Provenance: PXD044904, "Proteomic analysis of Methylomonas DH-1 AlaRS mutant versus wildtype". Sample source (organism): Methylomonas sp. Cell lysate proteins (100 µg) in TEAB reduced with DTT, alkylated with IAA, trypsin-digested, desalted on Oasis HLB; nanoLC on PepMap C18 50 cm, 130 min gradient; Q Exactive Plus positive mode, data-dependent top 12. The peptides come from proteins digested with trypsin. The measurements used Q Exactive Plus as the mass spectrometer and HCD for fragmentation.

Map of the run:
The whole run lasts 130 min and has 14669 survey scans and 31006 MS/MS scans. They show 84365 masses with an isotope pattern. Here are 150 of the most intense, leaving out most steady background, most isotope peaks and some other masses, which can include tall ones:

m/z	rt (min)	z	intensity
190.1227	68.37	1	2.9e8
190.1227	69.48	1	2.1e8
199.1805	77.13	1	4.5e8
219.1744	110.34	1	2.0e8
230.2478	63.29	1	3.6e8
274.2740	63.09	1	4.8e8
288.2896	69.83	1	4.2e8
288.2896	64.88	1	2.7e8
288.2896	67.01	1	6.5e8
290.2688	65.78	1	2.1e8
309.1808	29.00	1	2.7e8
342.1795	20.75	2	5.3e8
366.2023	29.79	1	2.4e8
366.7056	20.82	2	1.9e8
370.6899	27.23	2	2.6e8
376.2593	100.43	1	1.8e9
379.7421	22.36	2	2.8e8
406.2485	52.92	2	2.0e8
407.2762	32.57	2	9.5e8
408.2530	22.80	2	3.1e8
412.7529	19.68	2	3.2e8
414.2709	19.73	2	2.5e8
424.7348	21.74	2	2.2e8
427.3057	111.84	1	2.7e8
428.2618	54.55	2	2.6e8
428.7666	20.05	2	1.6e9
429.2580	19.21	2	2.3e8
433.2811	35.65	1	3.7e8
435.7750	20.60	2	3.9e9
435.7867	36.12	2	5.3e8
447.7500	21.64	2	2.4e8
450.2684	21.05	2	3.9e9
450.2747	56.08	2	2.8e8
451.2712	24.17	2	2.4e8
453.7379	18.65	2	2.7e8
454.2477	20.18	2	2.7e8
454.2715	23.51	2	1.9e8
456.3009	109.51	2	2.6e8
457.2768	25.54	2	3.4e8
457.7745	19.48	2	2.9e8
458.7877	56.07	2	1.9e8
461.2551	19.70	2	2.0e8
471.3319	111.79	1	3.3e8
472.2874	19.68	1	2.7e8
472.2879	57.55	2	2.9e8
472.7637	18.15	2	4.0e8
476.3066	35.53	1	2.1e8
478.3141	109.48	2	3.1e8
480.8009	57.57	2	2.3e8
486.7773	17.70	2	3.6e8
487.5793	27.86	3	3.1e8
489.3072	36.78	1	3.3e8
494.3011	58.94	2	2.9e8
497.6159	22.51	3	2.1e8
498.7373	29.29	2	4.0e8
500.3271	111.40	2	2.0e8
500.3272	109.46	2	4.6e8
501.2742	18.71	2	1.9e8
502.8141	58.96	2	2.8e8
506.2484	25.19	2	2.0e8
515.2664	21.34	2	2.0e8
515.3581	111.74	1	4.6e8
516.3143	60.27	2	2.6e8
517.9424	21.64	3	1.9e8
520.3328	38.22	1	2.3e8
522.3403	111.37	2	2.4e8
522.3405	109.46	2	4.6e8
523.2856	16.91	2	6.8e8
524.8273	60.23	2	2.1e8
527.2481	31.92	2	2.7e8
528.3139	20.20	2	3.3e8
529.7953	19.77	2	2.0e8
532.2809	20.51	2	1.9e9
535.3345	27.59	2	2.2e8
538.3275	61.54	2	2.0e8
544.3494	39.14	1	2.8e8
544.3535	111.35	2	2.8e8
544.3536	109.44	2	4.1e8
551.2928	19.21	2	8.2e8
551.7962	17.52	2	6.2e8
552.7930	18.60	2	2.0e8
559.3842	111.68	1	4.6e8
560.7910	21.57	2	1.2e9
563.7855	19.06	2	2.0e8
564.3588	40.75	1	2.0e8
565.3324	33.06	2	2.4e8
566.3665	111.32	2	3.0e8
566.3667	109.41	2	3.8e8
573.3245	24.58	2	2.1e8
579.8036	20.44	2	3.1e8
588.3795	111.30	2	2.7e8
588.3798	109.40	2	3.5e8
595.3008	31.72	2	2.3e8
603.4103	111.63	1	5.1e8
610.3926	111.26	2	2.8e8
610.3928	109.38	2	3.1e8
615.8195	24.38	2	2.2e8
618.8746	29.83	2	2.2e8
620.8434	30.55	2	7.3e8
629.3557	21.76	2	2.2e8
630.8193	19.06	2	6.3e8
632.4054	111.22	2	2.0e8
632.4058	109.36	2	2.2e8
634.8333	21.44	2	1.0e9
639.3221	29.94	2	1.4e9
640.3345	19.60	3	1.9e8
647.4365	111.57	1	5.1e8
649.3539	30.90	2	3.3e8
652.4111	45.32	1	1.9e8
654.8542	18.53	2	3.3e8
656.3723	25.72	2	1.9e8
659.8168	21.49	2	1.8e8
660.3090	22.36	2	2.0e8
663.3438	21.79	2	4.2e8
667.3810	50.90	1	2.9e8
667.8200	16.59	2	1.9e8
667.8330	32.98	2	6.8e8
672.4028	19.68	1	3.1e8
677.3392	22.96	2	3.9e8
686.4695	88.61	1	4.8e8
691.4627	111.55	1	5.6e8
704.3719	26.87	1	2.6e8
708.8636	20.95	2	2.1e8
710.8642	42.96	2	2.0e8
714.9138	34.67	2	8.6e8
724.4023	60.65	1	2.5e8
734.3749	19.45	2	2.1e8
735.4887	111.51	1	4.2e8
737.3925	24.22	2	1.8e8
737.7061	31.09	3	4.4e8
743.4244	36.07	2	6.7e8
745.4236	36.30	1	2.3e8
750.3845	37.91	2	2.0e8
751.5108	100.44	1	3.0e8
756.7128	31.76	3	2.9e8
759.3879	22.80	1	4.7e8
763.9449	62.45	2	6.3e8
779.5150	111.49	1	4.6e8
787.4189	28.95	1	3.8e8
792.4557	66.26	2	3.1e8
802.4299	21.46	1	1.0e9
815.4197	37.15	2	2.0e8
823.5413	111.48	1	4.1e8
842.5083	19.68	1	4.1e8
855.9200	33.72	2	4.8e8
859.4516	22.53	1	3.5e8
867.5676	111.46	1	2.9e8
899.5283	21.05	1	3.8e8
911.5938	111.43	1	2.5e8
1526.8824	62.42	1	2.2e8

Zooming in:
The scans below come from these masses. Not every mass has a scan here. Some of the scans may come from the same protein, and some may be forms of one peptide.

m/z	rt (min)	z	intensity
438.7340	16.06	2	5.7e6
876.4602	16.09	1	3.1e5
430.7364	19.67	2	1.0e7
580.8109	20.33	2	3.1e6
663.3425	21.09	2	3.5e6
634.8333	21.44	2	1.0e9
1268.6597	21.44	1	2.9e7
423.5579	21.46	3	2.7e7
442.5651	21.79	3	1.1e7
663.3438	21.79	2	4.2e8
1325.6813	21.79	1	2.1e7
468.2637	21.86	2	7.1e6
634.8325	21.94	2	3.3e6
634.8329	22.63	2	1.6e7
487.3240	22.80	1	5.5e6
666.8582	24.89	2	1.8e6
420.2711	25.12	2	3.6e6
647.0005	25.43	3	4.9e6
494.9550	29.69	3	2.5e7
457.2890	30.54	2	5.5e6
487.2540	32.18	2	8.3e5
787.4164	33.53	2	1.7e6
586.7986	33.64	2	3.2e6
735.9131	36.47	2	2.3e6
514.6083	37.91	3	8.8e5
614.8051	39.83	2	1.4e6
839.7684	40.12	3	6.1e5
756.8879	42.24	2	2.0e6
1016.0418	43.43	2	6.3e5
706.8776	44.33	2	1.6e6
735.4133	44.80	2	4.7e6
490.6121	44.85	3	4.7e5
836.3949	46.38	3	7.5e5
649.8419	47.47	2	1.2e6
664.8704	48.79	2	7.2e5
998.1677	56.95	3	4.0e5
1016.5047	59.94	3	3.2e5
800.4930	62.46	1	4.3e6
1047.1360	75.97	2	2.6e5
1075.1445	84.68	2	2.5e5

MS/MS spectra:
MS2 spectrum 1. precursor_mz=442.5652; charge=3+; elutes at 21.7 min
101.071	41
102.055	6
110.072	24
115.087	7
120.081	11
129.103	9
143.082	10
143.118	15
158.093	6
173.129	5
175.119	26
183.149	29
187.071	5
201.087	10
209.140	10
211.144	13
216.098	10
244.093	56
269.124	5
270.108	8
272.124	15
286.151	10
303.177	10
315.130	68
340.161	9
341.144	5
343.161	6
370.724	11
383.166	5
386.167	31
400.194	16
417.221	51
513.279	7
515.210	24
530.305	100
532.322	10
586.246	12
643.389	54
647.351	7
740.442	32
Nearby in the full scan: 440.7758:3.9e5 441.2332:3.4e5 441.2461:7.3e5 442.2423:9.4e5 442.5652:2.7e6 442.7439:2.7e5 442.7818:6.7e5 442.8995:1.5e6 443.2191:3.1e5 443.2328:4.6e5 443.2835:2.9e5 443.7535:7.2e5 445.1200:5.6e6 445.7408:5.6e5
Fragment assignments: y1+ = 175.119, y2+ = 303.177, y3+ = 417.221, y4+ = 530.305, y5+ = 643.389, y6+ = 740.442, y6++ = 370.724, b2+ = 244.093, b3+ = 315.130, b4+ = 386.167, b5+ = 515.210, b6+ = 586.246, y1-NH3+ = 158.093, y2-NH3+ = 286.151, y3-NH3+ = 400.194, y4-NH3+ = 513.279, a1+ = 101.071, a2+ = 216.098, int AA-CO = 115.087, int AA = 143.082, int PL-CO = 183.149, int DA = 187.071, int AE = 201.087, int PL = 211.144, int AAE = 272.124, int AAEA = 343.161, E immonium = 102.055
Peptide call: (cam)-ADAAEAPLLNQR
Reliability: moderate, 75%
Also possible: none found

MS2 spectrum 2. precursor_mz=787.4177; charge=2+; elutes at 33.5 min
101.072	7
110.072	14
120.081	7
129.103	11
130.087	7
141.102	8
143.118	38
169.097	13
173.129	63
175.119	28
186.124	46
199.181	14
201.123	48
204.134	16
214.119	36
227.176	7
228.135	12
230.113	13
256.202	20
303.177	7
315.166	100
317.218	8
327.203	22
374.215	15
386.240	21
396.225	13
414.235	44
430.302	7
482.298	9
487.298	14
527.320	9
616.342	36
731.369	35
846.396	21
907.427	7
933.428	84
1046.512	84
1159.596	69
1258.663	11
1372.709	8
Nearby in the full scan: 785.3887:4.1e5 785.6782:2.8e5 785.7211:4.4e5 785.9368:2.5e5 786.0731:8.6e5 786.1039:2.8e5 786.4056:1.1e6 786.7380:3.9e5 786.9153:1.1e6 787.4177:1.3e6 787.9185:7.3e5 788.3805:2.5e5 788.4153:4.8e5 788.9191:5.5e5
Fragment assignments: y1+ = 175.119, y2+ = 303.177, y3+ = 374.215, y4+ = 487.298, y5+ = 616.342, y6+ = 731.369, y7+ = 846.396, y8+ = 933.428, int INV = 327.203, Q immonium = 101.072
Peptide call: TINVLVSDDELAQR isolated at M+1
Reliability: low, 50%
Also possible: TINVVLSDDELAQR isolated at M+1, low, 50%

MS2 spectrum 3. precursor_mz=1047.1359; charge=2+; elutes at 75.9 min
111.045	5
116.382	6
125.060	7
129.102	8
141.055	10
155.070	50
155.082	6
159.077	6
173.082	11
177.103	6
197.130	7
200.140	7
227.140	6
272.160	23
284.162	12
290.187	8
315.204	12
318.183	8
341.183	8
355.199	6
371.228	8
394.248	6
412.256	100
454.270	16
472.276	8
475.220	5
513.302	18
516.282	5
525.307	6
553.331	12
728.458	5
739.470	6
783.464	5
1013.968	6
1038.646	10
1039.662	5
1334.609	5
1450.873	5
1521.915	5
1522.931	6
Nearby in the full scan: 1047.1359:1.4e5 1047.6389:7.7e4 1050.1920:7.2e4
Fragment assignments: y3+ = 315.204, y4+ = 412.256, y5+ = 513.302, y7+ = 739.470, y10+ = 1038.646, y14+ = 1450.873, y15+ = 1521.915, b2+ = 159.077, b3+ = 272.160, b4+ = 371.228, b5+ = 472.276, y1-H2O+ = 129.102, y2-H2O+ = 200.140, b5-H2O+ = 454.270, b6-H2O+ = 553.331, y15+ M+1 = 1522.931
Peptide call: SALVTVAADLLSLVLLTPPAK isolated at M+1
Reliability: very high, 99%
Also possible: none found

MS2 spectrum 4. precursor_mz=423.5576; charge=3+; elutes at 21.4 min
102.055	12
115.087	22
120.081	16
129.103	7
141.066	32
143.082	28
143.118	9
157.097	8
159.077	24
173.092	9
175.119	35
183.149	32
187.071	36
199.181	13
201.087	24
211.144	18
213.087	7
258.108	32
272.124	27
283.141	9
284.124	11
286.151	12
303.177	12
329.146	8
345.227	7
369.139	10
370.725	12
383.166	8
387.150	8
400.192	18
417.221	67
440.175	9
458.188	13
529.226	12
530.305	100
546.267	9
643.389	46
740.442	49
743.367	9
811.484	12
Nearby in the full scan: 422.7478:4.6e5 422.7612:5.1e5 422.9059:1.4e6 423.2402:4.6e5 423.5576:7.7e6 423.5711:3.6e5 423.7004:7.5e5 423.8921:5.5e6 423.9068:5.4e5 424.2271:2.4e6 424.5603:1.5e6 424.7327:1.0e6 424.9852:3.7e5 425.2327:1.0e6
Fragment assignments: y1+ = 175.119, y2+ = 303.177, y3+ = 417.221, y4+ = 530.305, y5+ = 643.389, y6+ = 740.442, y6++ = 370.725, y7+ = 811.484, b2+ = 187.071, b3+ = 258.108, b4+ = 329.146, b5+ = 458.188, b6+ = 529.226, y2-NH3+ = 286.151, y3-NH3+ = 400.192, b5-H2O+ = 440.175, a2+ = 159.077, int AA-CO = 115.087, int AA = 143.082, int AE-CO = 173.092, int PL-CO = 183.149, int AE = 201.087, int PL = 211.144, int AAE = 272.124, int DAAE = 387.150, E immonium = 102.055
Peptide call: ADAAEAPLLNQR
Reliability: very high, 99%
Also possible: none found

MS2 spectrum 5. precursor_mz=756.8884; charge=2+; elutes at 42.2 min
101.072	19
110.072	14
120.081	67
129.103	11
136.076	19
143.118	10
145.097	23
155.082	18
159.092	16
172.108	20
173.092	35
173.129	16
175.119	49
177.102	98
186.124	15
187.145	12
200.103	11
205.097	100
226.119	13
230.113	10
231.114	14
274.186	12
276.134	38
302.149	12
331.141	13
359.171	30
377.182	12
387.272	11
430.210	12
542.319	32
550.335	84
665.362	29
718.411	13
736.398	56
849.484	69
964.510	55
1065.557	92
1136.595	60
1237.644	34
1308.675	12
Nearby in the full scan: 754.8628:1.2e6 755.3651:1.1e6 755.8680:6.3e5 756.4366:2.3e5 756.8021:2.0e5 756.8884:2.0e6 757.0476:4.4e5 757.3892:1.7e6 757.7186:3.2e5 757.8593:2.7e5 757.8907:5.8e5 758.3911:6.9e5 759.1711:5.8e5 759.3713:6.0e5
Fragment assignments: y1+ = 175.119, y2+ = 274.186, y3+ = 387.272, y4+ = 550.335, y5+ = 665.362, y6+ = 736.398, y7+ = 849.484, y8+ = 964.510, y9+ = 1065.557, y10+ = 1136.595, y11+ = 1237.644, y12+ = 1308.675, b2+ = 205.097, b3+ = 276.134, b4+ = 377.182, b4-H2O+ = 359.171, b5-H2O+ = 430.210, a2+ = 177.102, int AT-CO = 145.097, int AT-H2O = 155.082, int AT = 173.092, F immonium = 120.081, Y immonium = 136.076
Peptide call: GFATATDLADYLVR
Reliability: very high, 99%
Also possible: none found

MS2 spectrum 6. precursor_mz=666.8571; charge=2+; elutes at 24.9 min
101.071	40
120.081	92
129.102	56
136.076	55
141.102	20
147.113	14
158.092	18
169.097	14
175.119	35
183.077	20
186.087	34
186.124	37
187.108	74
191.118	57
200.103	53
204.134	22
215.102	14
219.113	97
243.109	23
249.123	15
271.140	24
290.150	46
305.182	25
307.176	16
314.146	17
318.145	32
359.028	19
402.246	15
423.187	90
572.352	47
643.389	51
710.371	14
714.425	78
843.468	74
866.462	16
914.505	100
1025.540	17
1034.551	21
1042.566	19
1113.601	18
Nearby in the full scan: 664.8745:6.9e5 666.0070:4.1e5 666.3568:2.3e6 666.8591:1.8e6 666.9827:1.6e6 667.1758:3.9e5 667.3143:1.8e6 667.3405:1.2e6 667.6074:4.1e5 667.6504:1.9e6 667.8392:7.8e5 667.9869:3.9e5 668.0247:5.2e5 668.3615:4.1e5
Fragment assignments: y1+ = 175.119, y3+ = 402.246, y5+ = 572.352, y6+ = 643.389, y7+ = 714.425, y8+ = 843.468, y9+ = 914.505, y10+ = 1042.566, y11+ = 1113.601, b2+ = 219.113, b3+ = 290.150, y1-NH3+ = 158.092, y10-NH3+ = 1025.540, a2+ = 191.118, int AQ = 200.103, int AAQ = 271.140, Q immonium = 101.071, F immonium = 120.081
Peptide call: FAAQAEAAGINLR isolated at M+1
Reliability: very high, 99%
Also possible: none found

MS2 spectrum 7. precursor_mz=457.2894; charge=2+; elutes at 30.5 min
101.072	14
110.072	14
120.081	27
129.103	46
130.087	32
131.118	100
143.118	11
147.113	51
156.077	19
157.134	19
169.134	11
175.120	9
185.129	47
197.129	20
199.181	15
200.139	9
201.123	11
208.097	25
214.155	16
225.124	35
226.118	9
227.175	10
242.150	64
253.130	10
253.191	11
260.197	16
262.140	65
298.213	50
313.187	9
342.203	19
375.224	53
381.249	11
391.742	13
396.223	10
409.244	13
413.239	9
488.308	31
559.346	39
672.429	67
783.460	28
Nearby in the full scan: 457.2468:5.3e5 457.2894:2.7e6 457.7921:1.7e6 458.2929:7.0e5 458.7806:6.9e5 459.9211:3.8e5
Fragment assignments: y1+ = 147.113, y2+ = 262.140, y3+ = 375.224, y4+ = 488.308, y5+ = 559.346, y6+ = 672.429, b2+ = 242.150, y1-H2O+ = 129.103, y1-NH3+ = 130.087, y7-NH3+ = 783.460, y7-H2O++ = 391.742, b2-NH3+ = 225.124, b4-NH3+ = 409.244, a2+ = 214.155, int LA-CO = 157.134, int LA = 185.129, int LL-CO = 199.181, int LL = 227.175, int LAL = 298.213, int QLA = 313.187, int LLD = 342.203, int ALLD = 413.239, Q immonium = 101.072
Peptide call: LQLALLDK
Reliability: very high, 99%
Also possible: none found

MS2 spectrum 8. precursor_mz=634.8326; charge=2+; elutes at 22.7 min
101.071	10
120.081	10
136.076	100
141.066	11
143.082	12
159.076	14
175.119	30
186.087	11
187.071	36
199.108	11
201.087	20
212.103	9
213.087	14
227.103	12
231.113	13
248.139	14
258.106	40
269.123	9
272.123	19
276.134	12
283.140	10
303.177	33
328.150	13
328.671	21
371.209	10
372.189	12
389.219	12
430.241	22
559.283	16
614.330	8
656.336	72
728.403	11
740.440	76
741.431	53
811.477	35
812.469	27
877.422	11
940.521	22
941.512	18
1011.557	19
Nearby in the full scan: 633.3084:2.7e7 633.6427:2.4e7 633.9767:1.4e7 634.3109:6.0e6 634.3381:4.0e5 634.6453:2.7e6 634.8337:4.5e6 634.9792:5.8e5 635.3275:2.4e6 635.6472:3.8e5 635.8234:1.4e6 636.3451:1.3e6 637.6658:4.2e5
The same neutral mass as scan 4, at another charge. The peaks in common include scan 4's b2+, b3+, y1+, y2+, y6+ and y7+.
Fragment assignments: y1+ = 175.119, y2+ = 303.177, y6+ = 740.440, y7+ = 811.477, y8+ = 940.521, y9+ = 1011.557, b2+ = 187.071, b3+ = 258.106, a2+ = 159.076, int AAE = 272.123, Q immonium = 101.071
Peptide call: ADAAEAPLLNQR
Reliability: very high, 99%
Also possible: none found

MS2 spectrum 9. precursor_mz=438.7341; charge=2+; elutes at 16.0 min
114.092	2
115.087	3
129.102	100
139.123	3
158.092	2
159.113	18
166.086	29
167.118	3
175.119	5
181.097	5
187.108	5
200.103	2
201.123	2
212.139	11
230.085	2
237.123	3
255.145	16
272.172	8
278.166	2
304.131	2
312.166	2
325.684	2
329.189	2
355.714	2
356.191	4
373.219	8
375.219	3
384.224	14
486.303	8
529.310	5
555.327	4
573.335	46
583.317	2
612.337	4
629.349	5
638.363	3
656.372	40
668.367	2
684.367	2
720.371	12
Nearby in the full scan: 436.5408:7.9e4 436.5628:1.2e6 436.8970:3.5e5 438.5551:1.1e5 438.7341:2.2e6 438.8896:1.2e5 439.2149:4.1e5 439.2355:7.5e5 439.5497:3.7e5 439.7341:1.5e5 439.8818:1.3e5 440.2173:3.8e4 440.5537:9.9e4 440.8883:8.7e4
Fragment assignments: y1+ = 175.119, y2+ = 272.172, y3+ = 373.219, y4+ = 486.303, y5+ = 573.335, y6+ = 720.371, b2+ = 304.131, y1-NH3+ = 158.092, y2-NH3+ = 255.145, y3-NH3+ = 356.191, y5-H2O+ = 555.327, y5-H2O++ = 278.166, y6-CH4SO+ = 656.372, a1+ = 129.102, int SI = 201.123
Peptide call: (cam)-VM(ox)SITPR
Reliability: high, 85%
Also possible: none found

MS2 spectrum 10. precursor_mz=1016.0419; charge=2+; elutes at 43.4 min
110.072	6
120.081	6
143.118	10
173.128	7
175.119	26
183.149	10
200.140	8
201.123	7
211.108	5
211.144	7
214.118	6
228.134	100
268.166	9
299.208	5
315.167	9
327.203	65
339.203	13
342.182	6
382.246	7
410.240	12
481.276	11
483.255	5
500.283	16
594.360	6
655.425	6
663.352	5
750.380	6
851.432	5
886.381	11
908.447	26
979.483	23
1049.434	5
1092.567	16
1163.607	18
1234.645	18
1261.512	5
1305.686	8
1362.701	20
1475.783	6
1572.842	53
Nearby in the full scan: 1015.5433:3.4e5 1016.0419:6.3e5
Fragment assignments: y1+ = 175.119, y4+ = 500.283, y5+ = 663.352, y6+ = 750.380, y7+ = 851.432, y8+ = 908.447, y9+ = 979.483, y10+ = 1092.567, y11+ = 1163.607, y12+ = 1234.645, y13+ = 1305.686, y14+ = 1362.701, y15+ = 1475.783, y16+ = 1572.842, b2+ = 228.134, b3+ = 327.203, y4-NH3+ = 483.255, b2-NH3+ = 211.108, a2+ = 200.140, a3+ = 299.208, int PL-CO = 183.149, int PL = 211.144, int NV = 214.118, int PLG = 268.166, int PLGA = 339.203, int PLGAA = 410.240, int PLGAAA = 481.276
Peptide call: LNVMPLGAAALAGTSYPIDR isolated at M+1
Reliability: high, 95%
Also possible: none found

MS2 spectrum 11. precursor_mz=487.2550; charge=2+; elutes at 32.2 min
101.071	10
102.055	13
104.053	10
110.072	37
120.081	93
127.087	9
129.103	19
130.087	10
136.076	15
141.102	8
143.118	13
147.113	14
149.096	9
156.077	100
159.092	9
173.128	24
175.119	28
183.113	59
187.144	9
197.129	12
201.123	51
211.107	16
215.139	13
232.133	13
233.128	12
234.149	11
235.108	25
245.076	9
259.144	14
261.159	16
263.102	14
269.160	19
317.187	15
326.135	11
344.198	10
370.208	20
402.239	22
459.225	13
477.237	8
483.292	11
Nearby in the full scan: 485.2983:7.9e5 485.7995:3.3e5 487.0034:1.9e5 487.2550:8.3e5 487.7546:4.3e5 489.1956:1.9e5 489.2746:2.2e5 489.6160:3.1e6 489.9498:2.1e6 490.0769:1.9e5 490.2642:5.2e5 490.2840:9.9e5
Fragment assignments: -
Peptide call: no reliable match

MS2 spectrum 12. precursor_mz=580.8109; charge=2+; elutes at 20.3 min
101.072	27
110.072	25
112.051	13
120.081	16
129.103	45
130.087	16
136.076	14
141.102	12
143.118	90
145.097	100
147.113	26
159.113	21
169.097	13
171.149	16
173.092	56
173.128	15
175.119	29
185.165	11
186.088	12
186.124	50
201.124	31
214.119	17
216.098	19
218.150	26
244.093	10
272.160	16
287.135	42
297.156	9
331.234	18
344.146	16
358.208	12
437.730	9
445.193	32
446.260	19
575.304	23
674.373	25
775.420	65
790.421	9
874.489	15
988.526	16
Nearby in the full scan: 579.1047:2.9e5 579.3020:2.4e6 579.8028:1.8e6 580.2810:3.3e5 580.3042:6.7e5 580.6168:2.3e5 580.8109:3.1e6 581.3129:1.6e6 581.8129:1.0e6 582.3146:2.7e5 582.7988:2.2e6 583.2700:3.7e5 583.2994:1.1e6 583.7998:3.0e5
Fragment assignments: y1+ = 147.113, y2+ = 218.150, y3+ = 331.234, y4+ = 446.260, y5+ = 575.304, y6+ = 674.373, y7+ = 775.420, y8+ = 874.489, y9+ = 988.526, b2+ = 173.092, b3+ = 287.135, y1-H2O+ = 129.103, y1-NH3+ = 130.087, y2-NH3+ = 201.124, a2+ = 145.097, int AN = 186.088, int NV-CO = 186.124, int NV = 214.119, int VED = 344.146, int TVED = 445.193
Peptide call: TANVTVEDIAK
Reliability: very high, 99%
Also possible: none found

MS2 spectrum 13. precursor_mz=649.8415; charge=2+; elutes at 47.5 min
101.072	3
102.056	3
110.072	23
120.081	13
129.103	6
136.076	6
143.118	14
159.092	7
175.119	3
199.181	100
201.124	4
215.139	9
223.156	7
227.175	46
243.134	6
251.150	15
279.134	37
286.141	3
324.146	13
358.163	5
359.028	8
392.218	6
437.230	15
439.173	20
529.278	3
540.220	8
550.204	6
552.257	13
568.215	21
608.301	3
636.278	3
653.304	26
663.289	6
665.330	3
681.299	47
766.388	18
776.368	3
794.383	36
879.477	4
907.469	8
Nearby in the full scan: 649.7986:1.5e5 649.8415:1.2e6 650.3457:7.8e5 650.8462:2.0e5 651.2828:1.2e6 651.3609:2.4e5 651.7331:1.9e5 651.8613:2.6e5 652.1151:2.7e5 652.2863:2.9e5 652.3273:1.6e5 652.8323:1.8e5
Fragment assignments: y2+ = 279.134, y3+ = 392.218, y4+ = 529.278, b2+ = 227.175, b7+ = 907.469, a2+ = 199.181, a7+ = 879.477, int LE-CO = 215.139, int HL-CO = 223.156, int LE = 243.134, int HL = 251.150, int WH = 324.146, int LED = 358.163, int WHL = 437.230, int DWH = 439.173, int DWHL = 552.257, int EDWH = 568.215, E immonium = 102.056, H immonium = 110.072, Y immonium = 136.076, W immonium = 159.092
Peptide call: LLLEDWHLPY
Reliability: low, 50%
Also possible: none found

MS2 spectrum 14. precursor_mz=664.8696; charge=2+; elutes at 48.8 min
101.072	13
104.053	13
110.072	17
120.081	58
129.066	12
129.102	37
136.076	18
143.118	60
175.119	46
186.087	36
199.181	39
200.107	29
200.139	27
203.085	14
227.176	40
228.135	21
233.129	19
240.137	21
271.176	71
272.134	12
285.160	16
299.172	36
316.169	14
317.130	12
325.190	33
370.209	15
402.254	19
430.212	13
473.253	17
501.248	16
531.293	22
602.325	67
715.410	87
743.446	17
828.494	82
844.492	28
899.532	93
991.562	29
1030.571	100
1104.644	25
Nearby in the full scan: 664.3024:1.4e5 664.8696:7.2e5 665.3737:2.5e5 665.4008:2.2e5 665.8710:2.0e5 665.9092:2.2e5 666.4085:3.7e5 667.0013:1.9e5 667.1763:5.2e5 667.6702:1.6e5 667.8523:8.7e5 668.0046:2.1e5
Fragment assignments: y1+ = 175.119, y4+ = 531.293, y5+ = 602.325, y6+ = 715.410, y7+ = 828.494, y8+ = 899.532, y9+ = 1030.571, b2+ = 129.066, b3+ = 186.087, b4+ = 299.172, b5+ = 430.212, b6+ = 501.248, y2-NH3+ = 272.134, a2+ = 101.072, a4+ = 271.176, a6+ = 473.253, int IL-CO = 199.181, int LN-CO = 200.139, int MA = 203.085, int IL = 227.176, int LN = 228.135, int IMA = 316.169, M immonium = 104.053
Peptide call: AGGIMAILAELNR
Reliability: very high, 99%
Also possible: none found

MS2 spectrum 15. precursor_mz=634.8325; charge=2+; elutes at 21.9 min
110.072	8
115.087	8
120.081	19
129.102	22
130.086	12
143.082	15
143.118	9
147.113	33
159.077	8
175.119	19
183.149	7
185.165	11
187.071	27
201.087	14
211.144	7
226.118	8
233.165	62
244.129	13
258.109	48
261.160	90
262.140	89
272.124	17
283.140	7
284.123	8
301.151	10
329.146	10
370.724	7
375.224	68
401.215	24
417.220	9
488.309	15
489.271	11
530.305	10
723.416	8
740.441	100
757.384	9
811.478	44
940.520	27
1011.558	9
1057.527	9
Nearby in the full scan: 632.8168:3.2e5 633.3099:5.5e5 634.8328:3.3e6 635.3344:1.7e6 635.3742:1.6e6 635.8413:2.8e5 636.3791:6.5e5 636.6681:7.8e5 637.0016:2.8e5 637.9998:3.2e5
Same precursor as scan 8. The peaks in common include scan 8's b2+, b3+, y1+, y6+, y7+, y8+ and y9+.
Fragment assignments: y1+ = 175.119, y3+ = 417.220, y4+ = 530.305, y6+ = 740.441, y6++ = 370.724, y7+ = 811.478, y8+ = 940.520, y9+ = 1011.558, b2+ = 187.071, b3+ = 258.109, b4+ = 329.146, y6-NH3+ = 723.416, a2+ = 159.077, a4+ = 301.151, int AAE = 272.124
Peptide call: ADAAEAPLLNQR
Reliability: very high, 99%
Also possible: none found

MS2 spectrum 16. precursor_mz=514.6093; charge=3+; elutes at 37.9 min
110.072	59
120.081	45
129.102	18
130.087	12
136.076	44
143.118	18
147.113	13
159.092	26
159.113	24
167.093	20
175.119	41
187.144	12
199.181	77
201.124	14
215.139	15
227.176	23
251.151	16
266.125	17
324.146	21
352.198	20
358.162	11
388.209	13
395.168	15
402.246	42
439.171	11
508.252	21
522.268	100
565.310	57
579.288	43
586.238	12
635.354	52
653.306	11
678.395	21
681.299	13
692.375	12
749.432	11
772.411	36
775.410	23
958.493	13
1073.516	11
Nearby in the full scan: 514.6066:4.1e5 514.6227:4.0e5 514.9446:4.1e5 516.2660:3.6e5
Fragment assignments: y1+ = 175.119, y4+ = 522.268, y5+ = 635.354, y6+ = 772.411, y7+ = 958.493, y8+ = 1073.516, b2+ = 227.176, a2+ = 199.181, int HL = 251.151, int WH = 324.146, int LED = 358.162, int DWH = 439.171, H immonium = 110.072, Y immonium = 136.076, W immonium = 159.092
Peptide call: LLLEDWHLPYSR
Reliability: very high, 99%
Also possible: none found

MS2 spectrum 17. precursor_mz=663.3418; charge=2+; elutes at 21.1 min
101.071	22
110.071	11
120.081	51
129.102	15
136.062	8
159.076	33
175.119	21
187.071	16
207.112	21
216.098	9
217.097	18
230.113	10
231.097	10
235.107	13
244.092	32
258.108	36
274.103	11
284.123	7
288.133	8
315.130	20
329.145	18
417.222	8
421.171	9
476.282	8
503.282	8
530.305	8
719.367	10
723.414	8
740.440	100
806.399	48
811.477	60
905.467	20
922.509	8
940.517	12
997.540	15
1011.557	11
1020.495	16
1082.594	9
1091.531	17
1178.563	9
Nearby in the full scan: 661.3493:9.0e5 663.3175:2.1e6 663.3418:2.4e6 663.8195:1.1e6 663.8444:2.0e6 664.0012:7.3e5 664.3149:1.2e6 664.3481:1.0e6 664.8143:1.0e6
Against scan 4, the neutral mass is about 57.02 Da heavier. Recurring here: scan 4's y1+, y3+, y4+, y6+ and y7+. Shifted by that mass: scan 4's b2+ to 244.092, b3+ to 315.130.
Fragment assignments: y1+ = 175.119, y3+ = 417.222, y4+ = 530.305, y6+ = 740.440, y7+ = 811.477, y8+ = 940.517, y9+ = 1011.557, y10+ = 1082.594, b2+ = 244.092, b3+ = 315.130, y6-NH3+ = 723.414, y8-H2O+ = 922.509, a1+ = 101.071, a2+ = 216.098, int DA-CO = 159.076, int DA = 187.071, int DAA = 258.108
Peptide call: (cam)-ADAAEAPLLNQR
Reliability: moderate, 65%
Also possible: AD(cam)AAEAPLLNQR, very low, 5%

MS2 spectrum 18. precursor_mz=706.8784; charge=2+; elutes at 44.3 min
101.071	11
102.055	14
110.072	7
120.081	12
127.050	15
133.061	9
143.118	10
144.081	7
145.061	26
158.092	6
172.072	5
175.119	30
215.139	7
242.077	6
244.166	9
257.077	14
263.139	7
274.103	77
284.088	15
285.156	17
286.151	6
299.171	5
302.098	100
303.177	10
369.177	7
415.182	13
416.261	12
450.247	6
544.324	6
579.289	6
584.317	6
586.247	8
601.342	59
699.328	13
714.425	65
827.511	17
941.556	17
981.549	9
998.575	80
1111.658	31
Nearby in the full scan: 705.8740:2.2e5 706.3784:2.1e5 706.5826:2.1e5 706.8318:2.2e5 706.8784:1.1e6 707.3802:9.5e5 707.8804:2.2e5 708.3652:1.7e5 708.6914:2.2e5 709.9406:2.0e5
Fragment assignments: y1+ = 175.119, y2+ = 303.177, y3+ = 416.261, y4+ = 544.324, y5+ = 601.342, y6+ = 714.425, y7+ = 827.511, y8+ = 941.556, y9+ = 998.575, y10+ = 1111.658, b2+ = 302.098, b3+ = 415.182, b5+ = 586.247, b6+ = 699.328, y1-NH3+ = 158.092, y2-NH3+ = 286.151, y5-NH3+ = 584.317, y9-NH3+ = 981.549, b2-H2O+ = 284.088, a1+ = 145.061, a2+ = 274.103, int GN = 172.072, int IGN = 285.156, int LGQ = 299.171, Q immonium = 101.071, E immonium = 102.055
Peptide call: (cam)-DEIGNILGQLQR
Reliability: moderate, 65%
Also possible: none found

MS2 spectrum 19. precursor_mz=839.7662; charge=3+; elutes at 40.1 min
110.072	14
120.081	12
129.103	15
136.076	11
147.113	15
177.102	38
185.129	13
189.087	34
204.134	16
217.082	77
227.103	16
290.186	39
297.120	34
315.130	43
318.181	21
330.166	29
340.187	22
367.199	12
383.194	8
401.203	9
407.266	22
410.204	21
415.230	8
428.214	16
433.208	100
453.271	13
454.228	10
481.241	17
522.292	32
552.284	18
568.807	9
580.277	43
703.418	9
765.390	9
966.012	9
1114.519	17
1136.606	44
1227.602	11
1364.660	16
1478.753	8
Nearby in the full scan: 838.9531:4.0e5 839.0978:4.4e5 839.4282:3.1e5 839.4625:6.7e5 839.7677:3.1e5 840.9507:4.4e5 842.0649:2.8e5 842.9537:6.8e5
Fragment assignments: y1+ = 147.113, y2+ = 204.134, y3+ = 367.199, y4+ = 481.241, y7+ = 765.390, y7++ = 383.194, y10+ = 1114.519, y11+ = 1227.602, y12+ = 1364.660, b2+ = 217.082, b3+ = 330.166, b4+ = 401.203, y1-H2O+ = 129.103, b5-H2O+ = 454.228, a2+ = 189.087, int ADQ = 315.130, int PEL = 340.187, int PELI = 453.271, int PELIIH = 703.418, H immonium = 110.072, Y immonium = 136.076
Peptide call: SELAANPELIIHIYADQGVNYGK isolated at M+2
Reliability: very high, 98%
Also possible: none found

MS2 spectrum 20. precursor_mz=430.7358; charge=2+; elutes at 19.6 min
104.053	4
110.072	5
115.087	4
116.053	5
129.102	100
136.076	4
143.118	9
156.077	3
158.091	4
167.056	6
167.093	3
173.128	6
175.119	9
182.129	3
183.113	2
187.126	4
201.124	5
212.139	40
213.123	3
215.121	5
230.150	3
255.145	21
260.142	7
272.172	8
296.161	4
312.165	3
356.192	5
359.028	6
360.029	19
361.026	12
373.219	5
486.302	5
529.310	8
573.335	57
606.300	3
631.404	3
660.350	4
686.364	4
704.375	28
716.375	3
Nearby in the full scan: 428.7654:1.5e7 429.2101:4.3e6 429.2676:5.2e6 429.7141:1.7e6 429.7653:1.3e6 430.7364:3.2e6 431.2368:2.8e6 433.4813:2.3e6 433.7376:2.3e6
Against scan 9, the neutral mass is about 16.00 Da lighter. Shared peaks include that scan's y1+, y2+, y3+, y4+ and y5+. Shifted by that mass: that scan's y6+ to 704.375.
Fragment assignments: y1+ = 175.119, y2+ = 272.172, y3+ = 373.219, y4+ = 486.302, y5+ = 573.335, y6+ = 704.375, y1-NH3+ = 158.091, y2-NH3+ = 255.145, y3-NH3+ = 356.192, a1+ = 129.102, a2+ = 260.142, int SI-CO = 173.128, int SI-H2O = 183.113, int SI = 201.124, M immonium = 104.053
Peptide call: (cam)-VMSITPR
Reliability: high, 90%
Also possible: none found

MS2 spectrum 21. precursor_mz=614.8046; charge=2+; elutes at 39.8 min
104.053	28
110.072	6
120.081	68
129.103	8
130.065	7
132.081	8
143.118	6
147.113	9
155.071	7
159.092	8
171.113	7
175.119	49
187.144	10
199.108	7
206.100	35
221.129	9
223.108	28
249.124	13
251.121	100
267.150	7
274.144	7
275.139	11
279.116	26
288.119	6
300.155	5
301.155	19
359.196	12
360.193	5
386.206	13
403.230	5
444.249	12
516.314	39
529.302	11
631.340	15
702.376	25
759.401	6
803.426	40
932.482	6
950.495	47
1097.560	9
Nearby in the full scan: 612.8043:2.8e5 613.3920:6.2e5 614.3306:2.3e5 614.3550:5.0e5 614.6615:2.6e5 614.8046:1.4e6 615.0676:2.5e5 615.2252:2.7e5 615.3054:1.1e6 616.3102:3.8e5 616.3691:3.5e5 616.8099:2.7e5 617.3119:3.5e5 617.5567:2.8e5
Fragment assignments: y1+ = 175.119, y3+ = 403.230, y4+ = 516.314, y5+ = 631.340, y6+ = 702.376, y7+ = 803.426, y8+ = 950.495, y9+ = 1097.560, b2+ = 279.116, y3-NH3+ = 386.206, y8-H2O+ = 932.482, a2+ = 251.121, int FT-CO = 221.129, int FT = 249.124, int TAD = 288.119, int ADL = 300.155, M immonium = 104.053, F immonium = 120.081
Peptide call: MFFTADLIDR
Reliability: very high, 99%
Also possible: none found

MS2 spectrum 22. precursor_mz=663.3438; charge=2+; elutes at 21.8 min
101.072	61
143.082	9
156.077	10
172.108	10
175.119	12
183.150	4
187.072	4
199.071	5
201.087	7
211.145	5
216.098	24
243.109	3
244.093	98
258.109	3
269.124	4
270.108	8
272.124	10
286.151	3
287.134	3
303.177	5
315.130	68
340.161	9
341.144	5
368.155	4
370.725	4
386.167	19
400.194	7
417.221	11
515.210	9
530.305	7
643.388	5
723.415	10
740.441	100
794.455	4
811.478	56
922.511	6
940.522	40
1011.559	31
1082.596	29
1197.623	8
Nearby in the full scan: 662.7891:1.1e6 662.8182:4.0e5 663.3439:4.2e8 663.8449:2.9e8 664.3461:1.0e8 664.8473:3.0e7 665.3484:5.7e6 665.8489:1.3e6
Against scan 4, this peptide measures about 57.02 Da heavier. Recurring here: scan 4's y1+, y2+, y3+, y4+, y5+, y6+, y6++ and y7+. Shifted by that mass: scan 4's b2+ to 244.093, b3+ to 315.130, b4+ to 386.167, b5+ to 515.210.
Fragment assignments: y1+ = 175.119, y2+ = 303.177, y3+ = 417.221, y4+ = 530.305, y5+ = 643.388, y6+ = 740.441, y6++ = 370.725, y7+ = 811.478, y8+ = 940.522, y9+ = 1011.559, y10+ = 1082.596, y11+ = 1197.623, b2+ = 244.093, b3+ = 315.130, b4+ = 386.167, b5+ = 515.210, y2-NH3+ = 286.151, y3-NH3+ = 400.194, y6-NH3+ = 723.415, y7-NH3+ = 794.455, y8-H2O+ = 922.511, b4-H2O+ = 368.155, a1+ = 101.072, a2+ = 216.098, a3+ = 287.134, int AA = 143.082, int PL-CO = 183.150, int DA = 187.072, int AE = 201.087, int PL = 211.145, int NQ = 243.109, int DAA = 258.109, int AAE = 272.124
Peptide call: (cam)-ADAAEAPLLNQR
Reliability: high, 90%
Also possible: none found

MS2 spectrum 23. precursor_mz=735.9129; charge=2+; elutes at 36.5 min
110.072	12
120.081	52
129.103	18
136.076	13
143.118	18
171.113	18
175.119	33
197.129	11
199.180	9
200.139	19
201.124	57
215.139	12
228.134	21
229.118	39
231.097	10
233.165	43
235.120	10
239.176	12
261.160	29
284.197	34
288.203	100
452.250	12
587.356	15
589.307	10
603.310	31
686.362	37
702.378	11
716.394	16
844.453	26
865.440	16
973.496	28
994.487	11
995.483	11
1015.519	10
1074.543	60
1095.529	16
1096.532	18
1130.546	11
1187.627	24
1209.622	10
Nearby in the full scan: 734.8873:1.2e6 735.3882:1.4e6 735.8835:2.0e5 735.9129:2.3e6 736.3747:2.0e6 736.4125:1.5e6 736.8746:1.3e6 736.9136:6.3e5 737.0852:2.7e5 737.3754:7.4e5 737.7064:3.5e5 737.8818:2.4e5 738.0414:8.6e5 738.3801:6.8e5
Fragment assignments: y1+ = 175.119, y2+ = 288.203, y5+ = 587.356, y6+ = 716.394, y7+ = 844.453, y8+ = 973.496, y9+ = 1074.543, y10+ = 1187.627, b2+ = 171.113, b3+ = 284.197, a2+ = 143.118
Peptide call: IGILTEQELADIR
Reliability: very high, 99%
Also possible: none found

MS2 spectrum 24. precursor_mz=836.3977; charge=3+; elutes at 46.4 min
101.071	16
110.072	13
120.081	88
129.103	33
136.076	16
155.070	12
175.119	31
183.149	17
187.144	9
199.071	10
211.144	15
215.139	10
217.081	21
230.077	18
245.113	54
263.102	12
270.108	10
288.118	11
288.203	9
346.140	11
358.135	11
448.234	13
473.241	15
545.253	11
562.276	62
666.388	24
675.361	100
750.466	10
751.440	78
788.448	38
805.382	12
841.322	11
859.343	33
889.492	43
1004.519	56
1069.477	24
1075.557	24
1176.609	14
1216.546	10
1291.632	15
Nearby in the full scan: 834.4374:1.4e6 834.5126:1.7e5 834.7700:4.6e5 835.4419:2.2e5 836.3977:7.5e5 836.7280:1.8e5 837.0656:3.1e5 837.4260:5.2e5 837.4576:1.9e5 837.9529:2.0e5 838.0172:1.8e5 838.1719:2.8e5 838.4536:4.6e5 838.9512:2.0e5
Fragment assignments: y1+ = 175.119, y2+ = 288.203, y3+ = 448.234, y4+ = 562.276, y5+ = 675.361, y6+ = 788.448, y7+ = 889.492, y8+ = 1004.519, y9+ = 1075.557, y10+ = 1176.609, y11+ = 1291.632, b2+ = 230.077, b3+ = 358.135, b7+ = 859.343, b9+ = 1069.477, b10+ = 1216.546, y4-NH3+ = 545.253, int PL-CO = 183.149, int TL-CO = 187.144, int DT-H2O = 199.071, int PL = 211.144, int TL = 215.139, int DT = 217.081, int FD = 263.102, int DTA-H2O = 270.108, int DTA = 288.118, int PLFD = 473.241, Q immonium = 101.071, F immonium = 120.081
Peptide call: DNQEDKEPLFDTADTLINC(cam)LR
Reliability: very high, 99%
Also possible: none found

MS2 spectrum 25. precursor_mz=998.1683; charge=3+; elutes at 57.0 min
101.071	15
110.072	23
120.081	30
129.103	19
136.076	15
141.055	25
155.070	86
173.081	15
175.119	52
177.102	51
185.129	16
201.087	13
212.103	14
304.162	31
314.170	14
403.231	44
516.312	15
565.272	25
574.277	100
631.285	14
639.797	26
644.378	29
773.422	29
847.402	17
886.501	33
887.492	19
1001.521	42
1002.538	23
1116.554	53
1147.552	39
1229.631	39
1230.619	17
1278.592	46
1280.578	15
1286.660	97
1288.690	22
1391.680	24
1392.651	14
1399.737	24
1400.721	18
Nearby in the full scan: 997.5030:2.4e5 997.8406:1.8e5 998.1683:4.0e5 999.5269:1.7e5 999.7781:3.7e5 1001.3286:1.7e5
Fragment assignments: y1+ = 175.119, y2+ = 304.162, y3+ = 403.231, y4+ = 516.312, y5+ = 644.378, y6+ = 773.422, y7+ = 886.501, y8+ = 1001.521, y9+ = 1116.554, y10+ = 1229.631, y11+ = 1286.660, y12+ = 1399.737, b8+ = 847.402, b11+ = 1147.552, b11++ = 574.277, b12+ = 1278.592, b12++ = 639.797, b13+ = 1391.680, b11-H2O++ = 565.272, b12-NH3++ = 631.285, int LA = 185.129, int AE = 201.087, int PN = 212.103, int LAE = 314.170, Q immonium = 101.071, H immonium = 110.072
Peptide call: HIGPNAEQTQAMLAELGLDDLEQIVER isolated at M+2
Reliability: very high, 99%
Also possible: none found

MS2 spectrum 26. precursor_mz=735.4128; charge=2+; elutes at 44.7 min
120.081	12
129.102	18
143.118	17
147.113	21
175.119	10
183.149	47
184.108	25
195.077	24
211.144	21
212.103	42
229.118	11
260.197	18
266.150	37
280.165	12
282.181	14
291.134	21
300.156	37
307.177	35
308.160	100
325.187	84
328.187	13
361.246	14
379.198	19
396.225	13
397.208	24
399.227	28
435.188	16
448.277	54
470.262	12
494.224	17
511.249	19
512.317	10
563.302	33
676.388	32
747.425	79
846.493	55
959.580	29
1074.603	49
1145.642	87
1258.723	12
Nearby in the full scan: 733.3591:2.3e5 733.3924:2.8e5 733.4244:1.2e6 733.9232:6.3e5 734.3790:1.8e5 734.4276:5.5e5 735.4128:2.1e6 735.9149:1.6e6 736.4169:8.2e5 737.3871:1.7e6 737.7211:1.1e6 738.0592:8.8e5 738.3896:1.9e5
Fragment assignments: y1+ = 147.113, y2+ = 260.197, y3+ = 361.246, y4+ = 448.277, y5+ = 563.302, y6+ = 676.388, y7+ = 747.425, y8+ = 846.493, y9+ = 959.580, y10+ = 1074.603, y11+ = 1145.642, y12+ = 1258.723, b2+ = 212.103, b3+ = 325.187, b4+ = 396.225, b5+ = 511.249, y1-H2O+ = 129.102, b2-NH3+ = 195.077, b3-H2O+ = 307.177, b3-NH3+ = 308.160, b4-NH3+ = 379.198, b5-NH3+ = 494.224, a2+ = 184.108, int PI-CO = 183.149, int PI = 211.144, int DL = 229.118, int PIA = 282.181, int IAD = 300.156, int DLV = 328.187, int PIAD = 397.208, int ADLV = 399.227
Peptide call: NPIADLVALDSTLK
Reliability: very high, 99%
Also possible: none found

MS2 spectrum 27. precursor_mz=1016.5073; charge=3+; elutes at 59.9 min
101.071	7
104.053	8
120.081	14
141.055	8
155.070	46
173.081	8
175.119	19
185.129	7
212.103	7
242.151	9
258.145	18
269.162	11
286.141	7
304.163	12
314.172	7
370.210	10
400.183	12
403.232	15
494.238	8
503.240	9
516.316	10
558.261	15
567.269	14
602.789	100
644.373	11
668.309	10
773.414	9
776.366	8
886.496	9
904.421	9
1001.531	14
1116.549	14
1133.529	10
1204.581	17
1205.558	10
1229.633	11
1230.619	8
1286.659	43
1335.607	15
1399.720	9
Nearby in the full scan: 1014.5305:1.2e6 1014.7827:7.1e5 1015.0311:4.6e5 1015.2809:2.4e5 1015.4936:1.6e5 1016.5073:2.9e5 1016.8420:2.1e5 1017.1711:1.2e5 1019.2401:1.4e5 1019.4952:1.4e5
Fragment assignments: y1+ = 175.119, y2+ = 304.163, y3+ = 403.232, y4+ = 516.316, y5+ = 644.373, y6+ = 773.414, y7+ = 886.496, y8+ = 1001.531, y9+ = 1116.549, y10+ = 1229.633, y11+ = 1286.659, y12+ = 1399.720, b7+ = 776.366, b8+ = 904.421, b9++ = 503.240, b10+ = 1133.529, b10++ = 567.269, b11+ = 1204.581, b11++ = 602.789, b12+ = 1335.607, b12++ = 668.309, y5-NH3++ = 314.172, b9-H2O++ = 494.238, b10-H2O++ = 558.261, int LA = 185.129, int PN = 212.103, int QI = 242.151, int GLD = 286.141, Q immonium = 101.071, M immonium = 104.053
Peptide call: (cam)-HIGPNAEQTQAMLAELGLDDLEQIVER
Reliability: very low, 30%
Also possible: H(cam)IGPNAEQTQAMLAELGLDDLEQIVER, very low, 25%; HIGPNAE(cam)QTQAMLAELGLDDLEQIVER, very low, 5%

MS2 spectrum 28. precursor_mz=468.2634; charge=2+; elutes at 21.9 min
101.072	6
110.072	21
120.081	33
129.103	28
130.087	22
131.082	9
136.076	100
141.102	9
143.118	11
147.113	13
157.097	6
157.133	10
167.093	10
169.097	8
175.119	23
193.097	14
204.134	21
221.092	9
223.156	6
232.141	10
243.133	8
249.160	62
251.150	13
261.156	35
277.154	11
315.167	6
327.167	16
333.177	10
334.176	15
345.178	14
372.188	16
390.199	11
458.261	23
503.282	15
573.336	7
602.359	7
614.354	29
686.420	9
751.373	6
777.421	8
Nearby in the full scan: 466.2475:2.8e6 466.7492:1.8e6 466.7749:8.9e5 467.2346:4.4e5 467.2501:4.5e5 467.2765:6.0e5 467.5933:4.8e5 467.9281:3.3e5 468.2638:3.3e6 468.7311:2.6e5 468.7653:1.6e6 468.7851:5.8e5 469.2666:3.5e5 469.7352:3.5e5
Fragment assignments: -
Peptide call: unidentified

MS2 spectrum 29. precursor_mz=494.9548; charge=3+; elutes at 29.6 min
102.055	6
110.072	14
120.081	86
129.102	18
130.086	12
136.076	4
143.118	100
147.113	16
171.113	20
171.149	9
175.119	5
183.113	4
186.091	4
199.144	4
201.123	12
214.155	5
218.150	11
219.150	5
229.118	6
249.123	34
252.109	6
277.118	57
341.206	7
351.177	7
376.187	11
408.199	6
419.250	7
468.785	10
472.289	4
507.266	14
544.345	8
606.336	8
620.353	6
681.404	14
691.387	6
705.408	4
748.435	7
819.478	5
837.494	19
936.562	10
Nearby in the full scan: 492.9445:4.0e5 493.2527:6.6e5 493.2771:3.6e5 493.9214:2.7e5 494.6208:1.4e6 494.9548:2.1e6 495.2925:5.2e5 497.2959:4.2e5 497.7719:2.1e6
Fragment assignments: -
Peptide call: no peptide assigned

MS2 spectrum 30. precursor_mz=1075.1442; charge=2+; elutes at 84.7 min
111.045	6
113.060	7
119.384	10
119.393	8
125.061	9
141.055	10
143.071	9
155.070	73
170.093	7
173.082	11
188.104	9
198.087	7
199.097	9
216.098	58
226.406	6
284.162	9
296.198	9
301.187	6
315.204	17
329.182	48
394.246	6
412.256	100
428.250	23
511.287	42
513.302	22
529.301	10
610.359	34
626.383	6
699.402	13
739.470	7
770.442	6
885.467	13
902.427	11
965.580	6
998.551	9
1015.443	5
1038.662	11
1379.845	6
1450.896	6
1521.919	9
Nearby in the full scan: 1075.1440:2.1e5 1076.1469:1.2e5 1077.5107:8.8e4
Fragment assignments: y3+ = 315.204, y4+ = 412.256, y5+ = 513.302, y6+ = 626.383, y7+ = 739.470, y10+ = 1038.662, y13+ = 1379.845, y14+ = 1450.896, y15+ = 1521.919, b2+ = 216.098, b3+ = 329.182, b4+ = 428.250, b5+ = 529.301, b7+ = 699.402, b8+ = 770.442, b9+ = 885.467, b10+ = 998.551, y4-H2O+ = 394.246, b2-H2O+ = 198.087, b5-H2O+ = 511.287, b6-H2O+ = 610.359, a2+ = 188.104, a3+ = 301.187
Peptide call: (cam)-SALVTVAADLLSLVLLTPPAK
Reliability: moderate, 75%
Also possible: none found

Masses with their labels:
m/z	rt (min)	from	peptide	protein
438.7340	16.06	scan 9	(cam)-VM(ox)SITPR	Methane monooxygenase/ammonia monooxygenase subunit C (A0AA91DDL2)
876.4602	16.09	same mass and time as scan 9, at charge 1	(cam)-VM(ox)SITPR	Methane monooxygenase/ammonia monooxygenase subunit C (A0AA91DDL2)
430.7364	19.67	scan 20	(cam)-VMSITPR	Methane monooxygenase/ammonia monooxygenase subunit C (A0AA91DDL2)
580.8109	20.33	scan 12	TANVTVEDIAK	gcvP
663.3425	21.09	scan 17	(cam)-ADAAEAPLLNQR (uncertain)	Methane monooxygenase/ammonia monooxygenase subunit C (A0AA91DDL2), if the peptide is right
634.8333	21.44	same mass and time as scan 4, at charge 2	ADAAEAPLLNQR	Methane monooxygenase/ammonia monooxygenase subunit C (A0AA91DDL2)
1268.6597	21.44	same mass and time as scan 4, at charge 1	ADAAEAPLLNQR	Methane monooxygenase/ammonia monooxygenase subunit C (A0AA91DDL2)
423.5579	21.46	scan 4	ADAAEAPLLNQR	Methane monooxygenase/ammonia monooxygenase subunit C (A0AA91DDL2)
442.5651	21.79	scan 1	(cam)-ADAAEAPLLNQR (uncertain)	Methane monooxygenase/ammonia monooxygenase subunit C (A0AA91DDL2), if the peptide is right
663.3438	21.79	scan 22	(cam)-ADAAEAPLLNQR	Methane monooxygenase/ammonia monooxygenase subunit C (A0AA91DDL2)
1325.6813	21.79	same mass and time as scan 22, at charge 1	(cam)-ADAAEAPLLNQR	Methane monooxygenase/ammonia monooxygenase subunit C (A0AA91DDL2)
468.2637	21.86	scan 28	no label	-
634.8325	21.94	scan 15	ADAAEAPLLNQR	Methane monooxygenase/ammonia monooxygenase subunit C (A0AA91DDL2)
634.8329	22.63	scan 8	ADAAEAPLLNQR	Methane monooxygenase/ammonia monooxygenase subunit C (A0AA91DDL2)
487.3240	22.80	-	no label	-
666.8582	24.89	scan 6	FAAQAEAAGINLR isolated at M+1	gcvP
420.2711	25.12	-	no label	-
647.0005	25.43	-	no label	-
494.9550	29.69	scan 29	no label	-
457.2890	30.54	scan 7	LQLALLDK	argH
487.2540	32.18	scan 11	no label	-
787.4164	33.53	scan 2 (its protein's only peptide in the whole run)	TINVLVSDDELAQR isolated at M+1 (uncertain)	ilvD, if the peptide is right (rests on one peptide)
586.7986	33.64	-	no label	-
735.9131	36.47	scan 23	IGILTEQELADIR	argH
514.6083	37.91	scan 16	LLLEDWHLPYSR	gcvP
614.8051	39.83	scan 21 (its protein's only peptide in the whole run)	MFFTADLIDR	Uncharacterized protein (A0A177M9E8) (rests on one peptide)
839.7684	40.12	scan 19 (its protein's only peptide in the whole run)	SELAANPELIIHIYADQGVNYGK isolated at M+2	Biopolymer transporter ExbD (A0A291IQ06) (rests on one peptide)
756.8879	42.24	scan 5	GFATATDLADYLVR	argH
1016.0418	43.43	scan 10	LNVMPLGAAALAGTSYPIDR isolated at M+1	argH
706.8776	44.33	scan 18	(cam)-DEIGNILGQLQR (uncertain)	argH, if the peptide is right
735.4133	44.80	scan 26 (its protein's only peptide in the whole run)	NPIADLVALDSTLK	Biopolymer transporter ExbD (A0A291IQ06) (rests on one peptide)
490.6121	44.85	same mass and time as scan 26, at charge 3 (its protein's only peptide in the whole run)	NPIADLVALDSTLK	Biopolymer transporter ExbD (A0A291IQ06) (rests on one peptide)
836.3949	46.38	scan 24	DNQEDKEPLFDTADTLINC(cam)LR	argH
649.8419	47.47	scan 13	LLLEDWHLPY (uncertain)	gcvP, if the peptide is right
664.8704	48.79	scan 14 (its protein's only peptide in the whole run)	AGGIMAILAELNR	ilvD (rests on one peptide)
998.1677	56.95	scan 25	HIGPNAEQTQAMLAELGLDDLEQIVER isolated at M+2	gcvP
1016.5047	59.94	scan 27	(cam)-HIGPNAEQTQAMLAELGLDDLEQIVER (only a guess)	gcvP, if the peptide is right
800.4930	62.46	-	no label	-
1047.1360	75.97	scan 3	SALVTVAADLLSLVLLTPPAK isolated at M+1	gcvP
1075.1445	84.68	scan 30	(cam)-SALVTVAADLLSLVLLTPPAK (uncertain)	gcvP, if the peptide is right

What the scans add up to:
- Scans 3, 6, 12, 16 and 25: 5 peptides of Glycine dehydrogenase (decarboxylating) (gcvP, A0A177NT19, Methylomonas koyamae). These scans cover residues 20-46, 241-261, 403-415, 829-839 and 910-921 of its 972 residues. Scans 13, 27 and 30 may belong here too.
- Scans 4, 8, 9, 15, 20 and 22: 2 peptides of Methane monooxygenase/ammonia monooxygenase subunit C (A1356_09480, A0AA91DDL2, Methylomonas koyamae). These scans cover residues 10-21 and 91-97 of its 250 residues. Scans 1 and 17 may belong here too.
- Scans 5, 7, 10, 23 and 24: 5 peptides of Argininosuccinate lyase (argH, A0A177MZ97, Methylomonas koyamae). These scans cover residues 53-65, 140-147, 195-214, 325-345 and 368-381 of its 463 residues. Scan 18 may belong here too.
- Scans 19 and 26: 2 peptides of Biopolymer transporter ExbD (A1356_21800, A0A291IQ06, Methylomonas koyamae). These scans cover residues 77-113 of its 136 residues.